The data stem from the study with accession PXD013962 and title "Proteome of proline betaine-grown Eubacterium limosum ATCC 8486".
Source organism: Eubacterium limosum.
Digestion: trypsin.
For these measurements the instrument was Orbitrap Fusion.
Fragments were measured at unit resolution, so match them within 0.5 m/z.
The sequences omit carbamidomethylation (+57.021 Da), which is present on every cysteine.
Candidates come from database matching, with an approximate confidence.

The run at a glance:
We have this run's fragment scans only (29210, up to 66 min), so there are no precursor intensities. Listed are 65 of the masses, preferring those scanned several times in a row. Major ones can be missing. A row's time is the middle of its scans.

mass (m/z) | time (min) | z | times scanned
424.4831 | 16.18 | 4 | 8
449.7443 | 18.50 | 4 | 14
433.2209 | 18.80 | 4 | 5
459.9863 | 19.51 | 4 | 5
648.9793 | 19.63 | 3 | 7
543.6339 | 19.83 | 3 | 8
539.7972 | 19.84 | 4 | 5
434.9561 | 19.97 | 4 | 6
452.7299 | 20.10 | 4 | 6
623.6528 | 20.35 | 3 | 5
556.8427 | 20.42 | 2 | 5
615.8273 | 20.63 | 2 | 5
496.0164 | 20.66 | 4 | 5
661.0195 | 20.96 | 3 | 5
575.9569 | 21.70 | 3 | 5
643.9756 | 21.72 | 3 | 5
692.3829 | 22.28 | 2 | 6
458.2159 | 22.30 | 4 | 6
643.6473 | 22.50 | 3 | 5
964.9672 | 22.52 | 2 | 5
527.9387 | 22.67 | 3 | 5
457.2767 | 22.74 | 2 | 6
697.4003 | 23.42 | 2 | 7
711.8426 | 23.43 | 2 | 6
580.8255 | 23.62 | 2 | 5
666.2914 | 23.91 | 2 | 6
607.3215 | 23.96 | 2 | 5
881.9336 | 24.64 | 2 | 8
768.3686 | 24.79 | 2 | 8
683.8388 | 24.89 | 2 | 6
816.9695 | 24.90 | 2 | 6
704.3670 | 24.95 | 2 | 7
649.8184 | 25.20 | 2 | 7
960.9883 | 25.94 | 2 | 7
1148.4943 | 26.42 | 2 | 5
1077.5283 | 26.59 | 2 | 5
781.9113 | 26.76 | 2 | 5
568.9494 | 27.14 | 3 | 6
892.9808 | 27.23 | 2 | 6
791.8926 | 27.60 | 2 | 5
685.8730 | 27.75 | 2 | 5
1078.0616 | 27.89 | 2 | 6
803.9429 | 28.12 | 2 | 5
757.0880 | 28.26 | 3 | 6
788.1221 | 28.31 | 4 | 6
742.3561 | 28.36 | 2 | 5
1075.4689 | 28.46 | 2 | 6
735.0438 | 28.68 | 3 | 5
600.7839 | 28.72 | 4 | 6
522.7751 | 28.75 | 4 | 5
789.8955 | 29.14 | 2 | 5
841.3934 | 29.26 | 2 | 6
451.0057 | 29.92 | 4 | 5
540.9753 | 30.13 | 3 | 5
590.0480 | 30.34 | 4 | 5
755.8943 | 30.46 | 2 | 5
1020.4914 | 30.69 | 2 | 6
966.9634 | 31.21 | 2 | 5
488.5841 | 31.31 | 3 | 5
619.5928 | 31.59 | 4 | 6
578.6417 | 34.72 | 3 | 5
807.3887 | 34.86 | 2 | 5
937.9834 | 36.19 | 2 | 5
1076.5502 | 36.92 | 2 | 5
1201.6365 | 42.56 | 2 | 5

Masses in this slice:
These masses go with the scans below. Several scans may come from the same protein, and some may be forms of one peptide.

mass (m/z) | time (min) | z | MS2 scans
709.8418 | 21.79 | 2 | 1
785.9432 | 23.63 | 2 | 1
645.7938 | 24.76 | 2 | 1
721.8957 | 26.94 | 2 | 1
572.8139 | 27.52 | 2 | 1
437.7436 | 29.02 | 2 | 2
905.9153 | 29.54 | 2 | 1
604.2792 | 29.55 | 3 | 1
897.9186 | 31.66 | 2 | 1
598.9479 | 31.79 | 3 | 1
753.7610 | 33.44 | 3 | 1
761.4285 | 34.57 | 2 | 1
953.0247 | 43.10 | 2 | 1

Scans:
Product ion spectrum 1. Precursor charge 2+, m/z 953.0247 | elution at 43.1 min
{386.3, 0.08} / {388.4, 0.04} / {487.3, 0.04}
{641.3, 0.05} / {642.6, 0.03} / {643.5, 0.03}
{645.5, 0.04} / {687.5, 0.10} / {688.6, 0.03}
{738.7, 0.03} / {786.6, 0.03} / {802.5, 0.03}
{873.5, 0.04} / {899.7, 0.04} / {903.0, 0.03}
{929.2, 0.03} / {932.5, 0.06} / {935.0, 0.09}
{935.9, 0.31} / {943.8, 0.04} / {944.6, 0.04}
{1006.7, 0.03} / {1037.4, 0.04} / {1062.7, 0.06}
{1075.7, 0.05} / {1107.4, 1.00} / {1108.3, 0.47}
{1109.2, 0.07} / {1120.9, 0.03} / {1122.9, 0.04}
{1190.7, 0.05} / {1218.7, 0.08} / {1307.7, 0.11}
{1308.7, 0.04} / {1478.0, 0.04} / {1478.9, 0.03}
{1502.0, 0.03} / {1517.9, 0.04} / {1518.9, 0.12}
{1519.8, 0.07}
Fragment assignments:
- y3, 388.4
- y6, 687.5
- y6 isotope, 688.6
- y7, 786.6
- y8, 899.7
- y9, 1062.7
- b11, 1218.7
- b14, 1517.9
Leading candidate: GQTLDSLQYLVSLVVNR, highly likely, 90%
From: RNA-binding protein KhpB (khpB, A0A0U2MJF5)

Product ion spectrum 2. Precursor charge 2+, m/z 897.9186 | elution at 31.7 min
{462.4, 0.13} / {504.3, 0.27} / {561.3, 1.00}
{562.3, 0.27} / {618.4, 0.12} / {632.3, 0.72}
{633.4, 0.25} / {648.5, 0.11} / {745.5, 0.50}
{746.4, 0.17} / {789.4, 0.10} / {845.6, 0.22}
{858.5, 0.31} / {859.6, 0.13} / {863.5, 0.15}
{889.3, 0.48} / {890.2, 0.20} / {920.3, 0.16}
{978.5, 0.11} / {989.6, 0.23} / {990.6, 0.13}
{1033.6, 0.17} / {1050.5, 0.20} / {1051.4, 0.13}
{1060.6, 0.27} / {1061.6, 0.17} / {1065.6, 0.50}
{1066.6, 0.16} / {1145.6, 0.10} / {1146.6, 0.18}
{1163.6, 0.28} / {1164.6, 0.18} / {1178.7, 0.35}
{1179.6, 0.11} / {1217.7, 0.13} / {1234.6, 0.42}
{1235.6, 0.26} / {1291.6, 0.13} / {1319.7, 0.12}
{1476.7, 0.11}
Fragment assignments:
- y5, 504.3
- y6, 561.3
- y6 isotope, 562.3
- b5-H2O, 618.4
- y7, 632.3
- y7 isotope, 633.4
- y8, 745.5
- y8 isotope, 746.4
- b7-NH3, 789.4
- y9, 858.5
- y9 isotope, 859.6
- prec-H2O^2+, 889.3
- b8-NH3, 920.3
- y10, 989.6
- y10 isotope, 990.6
- b9-NH3, 1033.6
- b9, 1050.5
- b9 isotope, 1051.4
- y11, 1060.6
- y11 isotope, 1061.6
- b10-H2O, 1145.6
- b10-NH3, 1146.6
- b10, 1163.6
- b10 isotope, 1164.6
- b11-NH3, 1217.7
- b11, 1234.6
- b11 isotope, 1235.6
- b12, 1291.6
- y13, 1319.7
- b14, 1476.7
Leading candidate: MNTECVAMLLAGGQGSR, almost certain, 99%
From: Glucose-1-phosphate adenylyltransferase (glgC, A0AAC9QTF4)

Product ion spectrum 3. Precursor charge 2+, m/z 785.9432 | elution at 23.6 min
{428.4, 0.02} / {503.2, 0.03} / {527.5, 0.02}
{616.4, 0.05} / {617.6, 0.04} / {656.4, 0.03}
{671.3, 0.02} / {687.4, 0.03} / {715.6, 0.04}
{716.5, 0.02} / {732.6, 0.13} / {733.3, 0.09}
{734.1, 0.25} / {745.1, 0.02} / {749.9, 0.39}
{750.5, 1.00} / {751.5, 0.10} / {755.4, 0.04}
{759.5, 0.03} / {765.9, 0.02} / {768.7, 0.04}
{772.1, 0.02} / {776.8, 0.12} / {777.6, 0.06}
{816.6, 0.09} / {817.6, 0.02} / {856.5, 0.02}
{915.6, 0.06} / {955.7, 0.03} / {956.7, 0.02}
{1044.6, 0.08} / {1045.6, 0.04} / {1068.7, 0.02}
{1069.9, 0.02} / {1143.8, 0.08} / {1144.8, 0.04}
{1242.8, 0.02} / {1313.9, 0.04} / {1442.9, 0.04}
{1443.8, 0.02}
Fragment assignments:
- b4, 428.4
- y5, 503.2
- b5, 527.5
- y6, 616.4
- b6, 656.4
- y7, 715.6
- y7 isotope, 716.5
- b7, 755.4
- prec-H2O^2+, 776.8
- y8, 816.6
- y8 isotope, 817.6
- b8, 856.5
- y9, 915.6
- b9, 955.7
- b9 isotope, 956.7
- y10, 1044.6
- y10 isotope, 1045.6
- b10, 1068.7
- b10 isotope, 1069.9
- y11, 1143.8
- y11 isotope, 1144.8
- y12, 1242.8
- y13, 1313.9
- y14, 1442.9
- y14 isotope, 1443.8
Leading candidate: KEAVVEVTVLNNAGK, almost certain, 99%
From: RNA-binding protein KhpB (khpB, A0A0U2MJF5)

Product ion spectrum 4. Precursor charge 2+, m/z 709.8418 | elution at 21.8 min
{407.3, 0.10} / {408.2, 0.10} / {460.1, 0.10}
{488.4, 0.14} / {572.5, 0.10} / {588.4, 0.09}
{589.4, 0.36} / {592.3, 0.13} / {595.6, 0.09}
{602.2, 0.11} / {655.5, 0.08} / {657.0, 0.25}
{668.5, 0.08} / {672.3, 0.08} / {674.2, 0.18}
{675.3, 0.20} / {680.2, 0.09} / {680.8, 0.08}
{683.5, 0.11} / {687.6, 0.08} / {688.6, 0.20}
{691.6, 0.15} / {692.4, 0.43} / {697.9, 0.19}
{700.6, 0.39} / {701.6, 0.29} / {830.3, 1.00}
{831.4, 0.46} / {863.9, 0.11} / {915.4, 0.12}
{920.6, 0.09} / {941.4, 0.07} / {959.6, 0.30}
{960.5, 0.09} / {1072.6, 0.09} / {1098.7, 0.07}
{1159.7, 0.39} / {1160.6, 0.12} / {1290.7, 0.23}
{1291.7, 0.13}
Fragment assignments:
- b4, 460.1
- y4, 488.4
- b5-NH3, 572.5
- b5, 589.4
- y5, 602.2
- b6-H2O, 668.5
- prec-H2O^2+, 700.6
- y7, 830.3
- y7 isotope, 831.4
- y8-H2O, 941.4
- y8, 959.6
- y8 isotope, 960.5
- y9, 1072.6
- b10-NH3, 1098.7
- y10, 1159.7
- y10 isotope, 1160.6
- y11, 1290.7
- y11 isotope, 1291.7
Leading candidate: KMSLEPMNPSER, almost certain, 99%
From: RNA-binding protein KhpB (khpB, A0A0U2MJF5)

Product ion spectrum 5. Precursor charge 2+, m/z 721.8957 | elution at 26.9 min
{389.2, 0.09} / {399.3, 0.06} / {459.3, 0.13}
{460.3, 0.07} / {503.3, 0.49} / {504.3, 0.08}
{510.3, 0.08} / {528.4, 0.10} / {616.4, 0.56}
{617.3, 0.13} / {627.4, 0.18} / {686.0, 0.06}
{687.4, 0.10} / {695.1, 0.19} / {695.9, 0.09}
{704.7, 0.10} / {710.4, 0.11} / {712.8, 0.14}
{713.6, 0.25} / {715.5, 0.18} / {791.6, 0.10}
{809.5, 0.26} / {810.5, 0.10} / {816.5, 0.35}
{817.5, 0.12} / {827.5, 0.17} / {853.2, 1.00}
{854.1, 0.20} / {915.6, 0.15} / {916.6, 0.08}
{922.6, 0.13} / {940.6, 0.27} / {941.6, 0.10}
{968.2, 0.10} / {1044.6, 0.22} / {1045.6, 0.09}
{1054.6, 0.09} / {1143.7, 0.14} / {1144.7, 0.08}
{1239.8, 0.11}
Against scan 3, the neutral mass is about 128.10 Da lighter. Recurring here: scan 3's y5, y6, y7, y8, y9, y10 and y11. Shifted by that mass: that scan's b5 to 399.3 (b4 here), b6 to 528.4 (b5 here), b7 to 627.4 (b6 here), b9 to 827.5 (b8 here), b10 to 940.6 (b9 here).
Fragment assignments:
- y4, 389.2
- b4, 399.3
- y5, 503.3
- y5 isotope, 504.3
- b5-H2O, 510.3
- b5, 528.4
- y6, 616.4
- y6 isotope, 617.3
- b6, 627.4
- b7-H2O, 710.4
- prec-H2O^2+, 712.8
- y7, 715.5
- b8-H2O, 809.5
- b8-H2O isotope, 810.5
- y8, 816.5
- y8 isotope, 817.5
- b8, 827.5
- y9, 915.6
- y9 isotope, 916.6
- b9-H2O, 922.6
- b9, 940.6
- b9 isotope, 941.6
- y10, 1044.6
- y10 isotope, 1045.6
- b10, 1054.6
- y11, 1143.7
- y11 isotope, 1144.7
- b12, 1239.8
Leading candidate: EAVVEVTVLNNAGK, almost certain, 99%
From: RNA-binding protein KhpB (khpB, A0A0U2MJF5)

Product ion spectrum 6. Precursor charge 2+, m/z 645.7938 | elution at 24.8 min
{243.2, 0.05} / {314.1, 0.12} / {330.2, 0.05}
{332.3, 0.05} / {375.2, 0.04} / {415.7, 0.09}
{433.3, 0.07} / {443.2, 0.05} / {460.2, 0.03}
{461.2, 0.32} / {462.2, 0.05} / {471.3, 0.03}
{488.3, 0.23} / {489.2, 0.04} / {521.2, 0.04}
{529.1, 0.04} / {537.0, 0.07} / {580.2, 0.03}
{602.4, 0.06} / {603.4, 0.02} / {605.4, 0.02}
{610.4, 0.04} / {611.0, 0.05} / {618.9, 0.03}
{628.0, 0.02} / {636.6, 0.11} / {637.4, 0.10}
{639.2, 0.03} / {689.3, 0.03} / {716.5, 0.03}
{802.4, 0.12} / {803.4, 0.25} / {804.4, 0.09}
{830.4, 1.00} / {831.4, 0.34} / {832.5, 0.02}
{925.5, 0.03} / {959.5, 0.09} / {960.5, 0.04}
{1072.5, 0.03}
Against scan 4, this peptide measures about 128.10 Da lighter. Recurring here: scan 4's y4, y5, y7, y8 and y9. Moved by the same mass: scan 4's b4 to 332.3 (b3 here), b5 to 461.2 (b4 here).
Fragment assignments:
- b3-H2O, 314.1
- b3, 332.3
- y7^2+, 415.7
- a4, 433.3
- b4-H2O, 443.2
- b4, 461.2
- b4 isotope, 462.2
- y4, 488.3
- y4 isotope, 489.2
- y9^2+, 537.0
- y5, 602.4
- y5 isotope, 603.4
- prec-H2O^2+, 636.6
- b6, 689.3
- b7, 803.4
- b7 isotope, 804.4
- y7, 830.4
- y7 isotope, 831.4
- y8, 959.5
- y8 isotope, 960.5
- y9, 1072.5
Leading candidate: MSLEPMNPSER, almost certain, 99%
From: RNA-binding protein KhpB (khpB, A0A0U2MJF5)

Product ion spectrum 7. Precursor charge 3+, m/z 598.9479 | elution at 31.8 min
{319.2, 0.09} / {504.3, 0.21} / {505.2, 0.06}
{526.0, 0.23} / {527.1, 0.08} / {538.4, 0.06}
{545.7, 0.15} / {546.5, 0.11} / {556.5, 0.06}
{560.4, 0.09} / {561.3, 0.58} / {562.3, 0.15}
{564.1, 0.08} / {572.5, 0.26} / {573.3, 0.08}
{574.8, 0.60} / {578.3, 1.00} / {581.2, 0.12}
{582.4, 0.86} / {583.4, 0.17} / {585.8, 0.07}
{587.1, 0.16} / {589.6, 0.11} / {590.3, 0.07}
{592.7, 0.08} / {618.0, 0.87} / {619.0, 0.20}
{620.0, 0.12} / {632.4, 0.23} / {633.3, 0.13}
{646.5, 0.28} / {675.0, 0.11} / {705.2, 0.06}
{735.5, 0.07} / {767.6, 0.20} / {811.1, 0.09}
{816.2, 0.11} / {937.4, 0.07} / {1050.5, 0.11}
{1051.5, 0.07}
Same neutral mass as scan 2, at another charge and at about the same time. Recurring here: that scan's b9, y5, y6 and y7.
Fragment assignments:
- y3, 319.2
- y5, 504.3
- y5 isotope, 505.2
- b9^2+, 526.0
- y6, 561.3
- y6 isotope, 562.3
- b10^2+, 582.4
- b11^2+, 618.0
- y7, 632.4
- b12^2+, 646.5
- b13^2+, 675.0
- b6, 735.5
- b15^2+, 767.6
- b16^2+, 811.1
- b8, 937.4
- b9, 1050.5
- b9 isotope, 1051.5
Leading candidate: MNTECVAMLLAGGQGSR, highly likely, 90%
From: Glucose-1-phosphate adenylyltransferase (glgC, A0AAC9QTF4)

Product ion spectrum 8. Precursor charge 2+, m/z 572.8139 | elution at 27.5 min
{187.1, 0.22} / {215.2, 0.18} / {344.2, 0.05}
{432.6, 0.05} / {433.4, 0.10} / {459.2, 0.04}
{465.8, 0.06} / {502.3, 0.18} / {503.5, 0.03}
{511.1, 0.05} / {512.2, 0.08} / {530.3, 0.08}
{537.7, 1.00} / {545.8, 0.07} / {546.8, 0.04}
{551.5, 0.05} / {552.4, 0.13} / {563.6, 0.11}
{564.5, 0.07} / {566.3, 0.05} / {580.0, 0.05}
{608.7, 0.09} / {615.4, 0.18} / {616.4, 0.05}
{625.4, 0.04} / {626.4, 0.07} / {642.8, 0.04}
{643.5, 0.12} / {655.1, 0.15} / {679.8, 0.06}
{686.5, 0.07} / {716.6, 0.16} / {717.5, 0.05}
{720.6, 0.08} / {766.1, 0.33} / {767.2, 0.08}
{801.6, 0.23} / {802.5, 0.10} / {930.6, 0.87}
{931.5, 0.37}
Fragment assignments:
- a2, 187.1
- b2, 215.2
- b3, 344.2
- b4, 459.2
- y9^2+, 465.8
- y5, 502.3
- y5 isotope, 503.5
- b5-H2O, 512.2
- b5, 530.3
- prec-H2O^2+, 563.6
- y6, 615.4
- y6 isotope, 616.4
- b6-H2O, 625.4
- b6-NH3, 626.4
- b6, 643.5
- y7, 686.5
- y8, 801.6
- y8 isotope, 802.5
- y9, 930.6
- y9 isotope, 931.5
Leading candidate: TIEDAINAGLK, almost certain, 99%
From: RNA-binding protein KhpB (khpB, A0A0U2MJF5)

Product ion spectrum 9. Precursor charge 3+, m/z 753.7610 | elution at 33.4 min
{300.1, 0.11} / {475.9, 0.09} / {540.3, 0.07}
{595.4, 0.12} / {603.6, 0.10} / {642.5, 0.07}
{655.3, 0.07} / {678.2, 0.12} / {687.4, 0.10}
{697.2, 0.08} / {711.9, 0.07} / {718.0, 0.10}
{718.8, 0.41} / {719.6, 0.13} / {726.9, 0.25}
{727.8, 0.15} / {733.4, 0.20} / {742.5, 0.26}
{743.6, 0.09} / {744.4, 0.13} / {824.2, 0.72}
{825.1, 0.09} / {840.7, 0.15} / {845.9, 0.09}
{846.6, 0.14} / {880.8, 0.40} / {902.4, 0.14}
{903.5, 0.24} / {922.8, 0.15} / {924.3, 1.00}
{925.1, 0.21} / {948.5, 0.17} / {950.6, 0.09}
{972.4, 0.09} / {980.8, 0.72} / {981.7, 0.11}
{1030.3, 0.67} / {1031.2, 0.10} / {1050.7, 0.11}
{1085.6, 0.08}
Fragment assignments:
- b3, 300.1
- y10^2+, 475.9
- b6-H2O, 595.4
- y13^2+, 642.5
- b12^2+, 655.3
- y14^2+, 678.2
- y20^3+, 687.4
- y15^2+, 742.5
- y16^2+, 824.2
- y17^2+, 880.8
- y18^2+, 924.3
- a9, 948.5
- y10, 950.6
- y19^2+, 980.8
- y20^2+, 1030.3
Leading candidate: AEVLSLYEAHPVPIIAIGAPAK, highly likely, 90%
From: Hydantoinase/oxoprolinase family protein (PTZ04_09975, A0ABT5UNR7)

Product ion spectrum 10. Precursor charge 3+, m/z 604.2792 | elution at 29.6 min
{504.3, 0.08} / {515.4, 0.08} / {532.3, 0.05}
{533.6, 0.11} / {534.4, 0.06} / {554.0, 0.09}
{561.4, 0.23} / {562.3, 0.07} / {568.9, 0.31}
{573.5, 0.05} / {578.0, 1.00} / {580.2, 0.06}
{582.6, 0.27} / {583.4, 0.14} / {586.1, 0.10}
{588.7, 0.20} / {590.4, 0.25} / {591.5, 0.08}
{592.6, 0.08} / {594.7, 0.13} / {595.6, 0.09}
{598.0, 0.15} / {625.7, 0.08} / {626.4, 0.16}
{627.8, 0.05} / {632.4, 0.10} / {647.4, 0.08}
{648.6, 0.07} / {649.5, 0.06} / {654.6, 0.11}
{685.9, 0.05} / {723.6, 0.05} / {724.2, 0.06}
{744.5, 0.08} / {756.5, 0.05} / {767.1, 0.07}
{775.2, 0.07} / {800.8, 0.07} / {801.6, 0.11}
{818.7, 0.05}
Fragment assignments:
- y5, 504.3
- y6, 561.4
- y6 isotope, 562.3
- y12^2+, 588.7
- b10^2+, 590.4
- y7, 632.4
- b12^2+, 654.6
Leading candidate: MNTECVAM[Oxidation]LLAGGQGSR, about even, 50%; or M[Oxidation]NTECVAMLLAGGQGSR, about even, 40%
The fragments leave the site open.
From: Glucose-1-phosphate adenylyltransferase (glgC, A0AAC9QTF4)

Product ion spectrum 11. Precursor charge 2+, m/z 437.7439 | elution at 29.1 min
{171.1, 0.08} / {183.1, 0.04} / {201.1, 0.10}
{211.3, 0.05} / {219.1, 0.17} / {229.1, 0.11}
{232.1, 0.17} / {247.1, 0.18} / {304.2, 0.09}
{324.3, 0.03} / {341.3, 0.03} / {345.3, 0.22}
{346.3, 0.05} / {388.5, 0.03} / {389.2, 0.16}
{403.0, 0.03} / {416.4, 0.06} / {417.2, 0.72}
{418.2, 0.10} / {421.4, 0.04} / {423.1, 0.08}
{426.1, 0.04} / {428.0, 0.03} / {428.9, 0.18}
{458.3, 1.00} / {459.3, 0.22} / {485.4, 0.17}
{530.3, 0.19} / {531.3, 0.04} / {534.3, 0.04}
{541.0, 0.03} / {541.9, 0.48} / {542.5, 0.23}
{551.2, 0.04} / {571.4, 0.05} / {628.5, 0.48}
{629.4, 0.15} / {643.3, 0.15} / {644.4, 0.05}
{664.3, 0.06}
Fragment assignments:
- a2, 219.1
- b2-H2O, 229.1
- y2, 232.1
- b2, 247.1
- b3, 304.2
- y3, 345.3
- a4, 389.2
- b4, 417.2
- b4 isotope, 418.2
- prec-H2O^2+, 428.9
- y4, 458.3
- y4 isotope, 459.3
- b5, 530.3
- b5 isotope, 531.3
- y5, 571.4
- y6, 628.5
- y6 isotope, 629.4
- b6, 643.3
- b6 isotope, 644.4
Leading candidate: DMGILIGR, almost certain, 99%
From: RNA-binding protein KhpB (khpB, A0A0U2MJF5)

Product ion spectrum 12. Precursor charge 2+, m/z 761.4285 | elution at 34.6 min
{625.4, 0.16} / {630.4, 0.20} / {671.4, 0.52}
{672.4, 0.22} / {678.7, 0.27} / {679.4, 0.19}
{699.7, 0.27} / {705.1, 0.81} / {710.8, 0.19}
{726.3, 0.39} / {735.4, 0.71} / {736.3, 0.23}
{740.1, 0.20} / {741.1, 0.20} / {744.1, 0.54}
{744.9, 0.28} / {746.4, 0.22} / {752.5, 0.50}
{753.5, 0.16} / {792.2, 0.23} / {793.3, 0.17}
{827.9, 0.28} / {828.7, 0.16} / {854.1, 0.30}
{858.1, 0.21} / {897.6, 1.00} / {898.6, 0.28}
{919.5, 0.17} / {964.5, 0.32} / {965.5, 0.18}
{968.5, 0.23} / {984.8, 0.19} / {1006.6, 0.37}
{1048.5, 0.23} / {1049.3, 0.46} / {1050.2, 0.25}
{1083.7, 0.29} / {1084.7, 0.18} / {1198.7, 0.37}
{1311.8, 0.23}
Fragment assignments:
- b6, 625.4
- y6, 630.4
- y14^2+, 705.1
- prec-H2O^2+, 752.5
- y9, 897.6
- y9 isotope, 898.6
- y10, 968.5
- y11, 1083.7
- y11 isotope, 1084.7
- y12, 1198.7
- y13, 1311.8
Leading candidate: LPLDDAPAVLGEIAK, almost certain, 99%
From: Galactitol-1-phosphate 5-dehydrogenase (PTZ04_19250, A0ABT5UTW2)

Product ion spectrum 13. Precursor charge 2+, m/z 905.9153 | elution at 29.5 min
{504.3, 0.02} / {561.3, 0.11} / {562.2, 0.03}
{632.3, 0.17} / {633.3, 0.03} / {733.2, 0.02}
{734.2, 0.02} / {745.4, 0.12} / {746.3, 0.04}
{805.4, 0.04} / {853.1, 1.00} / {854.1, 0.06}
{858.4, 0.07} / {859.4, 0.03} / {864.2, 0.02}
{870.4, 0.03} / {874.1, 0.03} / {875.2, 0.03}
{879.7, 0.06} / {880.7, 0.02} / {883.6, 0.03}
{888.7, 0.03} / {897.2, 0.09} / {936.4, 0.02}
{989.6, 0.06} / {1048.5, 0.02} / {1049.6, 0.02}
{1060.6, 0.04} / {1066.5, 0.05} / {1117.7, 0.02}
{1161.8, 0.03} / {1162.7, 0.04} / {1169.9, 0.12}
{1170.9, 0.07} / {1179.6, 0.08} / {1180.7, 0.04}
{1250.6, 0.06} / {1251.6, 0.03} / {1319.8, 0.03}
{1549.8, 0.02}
Compared with scan 2, the neutral mass is about 15.99 Da heavier. Shared peaks include scan 2's y5, y6, y7, y8, y9, y10, y11 and y13. Moved by the same mass: that scan's b9 to 1066.5, b10 to 1179.6, b11 to 1250.6.
Fragment assignments:
- y5, 504.3
- y6, 561.3
- y6 isotope, 562.2
- y7, 632.3
- y7 isotope, 633.3
- b6-H2O, 733.2
- b6-NH3, 734.2
- y8, 745.4
- y8 isotope, 746.3
- b7-NH3, 805.4
- y9, 858.4
- y9 isotope, 859.4
- prec-H2O^2+, 897.2
- b8-NH3, 936.4
- y10, 989.6
- b9-H2O, 1048.5
- b9-NH3, 1049.6
- y11, 1060.6
- b9, 1066.5
- b10, 1179.6
- b10 isotope, 1180.7
- b11, 1250.6
- b11 isotope, 1251.6
- y13, 1319.8
Leading candidate: M[Oxidation]NTECVAMLLAGGQGSR, almost certain, 99%
From: Glucose-1-phosphate adenylyltransferase (glgC, A0AAC9QTF4)

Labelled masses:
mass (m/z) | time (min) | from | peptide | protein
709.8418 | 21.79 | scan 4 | KMSLEPMNPSER | khpB
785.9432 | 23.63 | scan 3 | KEAVVEVTVLNNAGK | khpB
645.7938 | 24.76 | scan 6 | MSLEPMNPSER | khpB
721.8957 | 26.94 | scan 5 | EAVVEVTVLNNAGK | khpB
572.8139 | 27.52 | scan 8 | TIEDAINAGLK | khpB
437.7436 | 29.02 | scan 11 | DMGILIGR | khpB
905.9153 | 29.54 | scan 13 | M[Oxidation]NTECVAMLLAGGQGSR | glgC
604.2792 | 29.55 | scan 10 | MNTECVAM[Oxidation]LLAGGQGSR (site uncertain) | glgC
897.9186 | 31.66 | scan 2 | MNTECVAMLLAGGQGSR | glgC
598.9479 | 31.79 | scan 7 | MNTECVAMLLAGGQGSR | glgC
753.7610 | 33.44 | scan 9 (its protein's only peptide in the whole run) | AEVLSLYEAHPVPIIAIGAPAK | Hydantoinase/oxoprolinase family protein (A0ABT5UNR7) (rests on one peptide)
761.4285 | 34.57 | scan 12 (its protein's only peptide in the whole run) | LPLDDAPAVLGEIAK | Galactitol-1-phosphate 5-dehydrogenase (A0ABT5UTW2) (rests on one peptide)
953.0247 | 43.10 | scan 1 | GQTLDSLQYLVSLVVNR | khpB

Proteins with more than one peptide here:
- Scans 1, 3, 4, 5, 6, 8 and 11: 7 peptides of RNA-binding protein KhpB (khpB, A0A0U2MJF5). These scans cover residues 11-21, 49-63, 99-106, 108-124 and 164-175 of its 208 residues.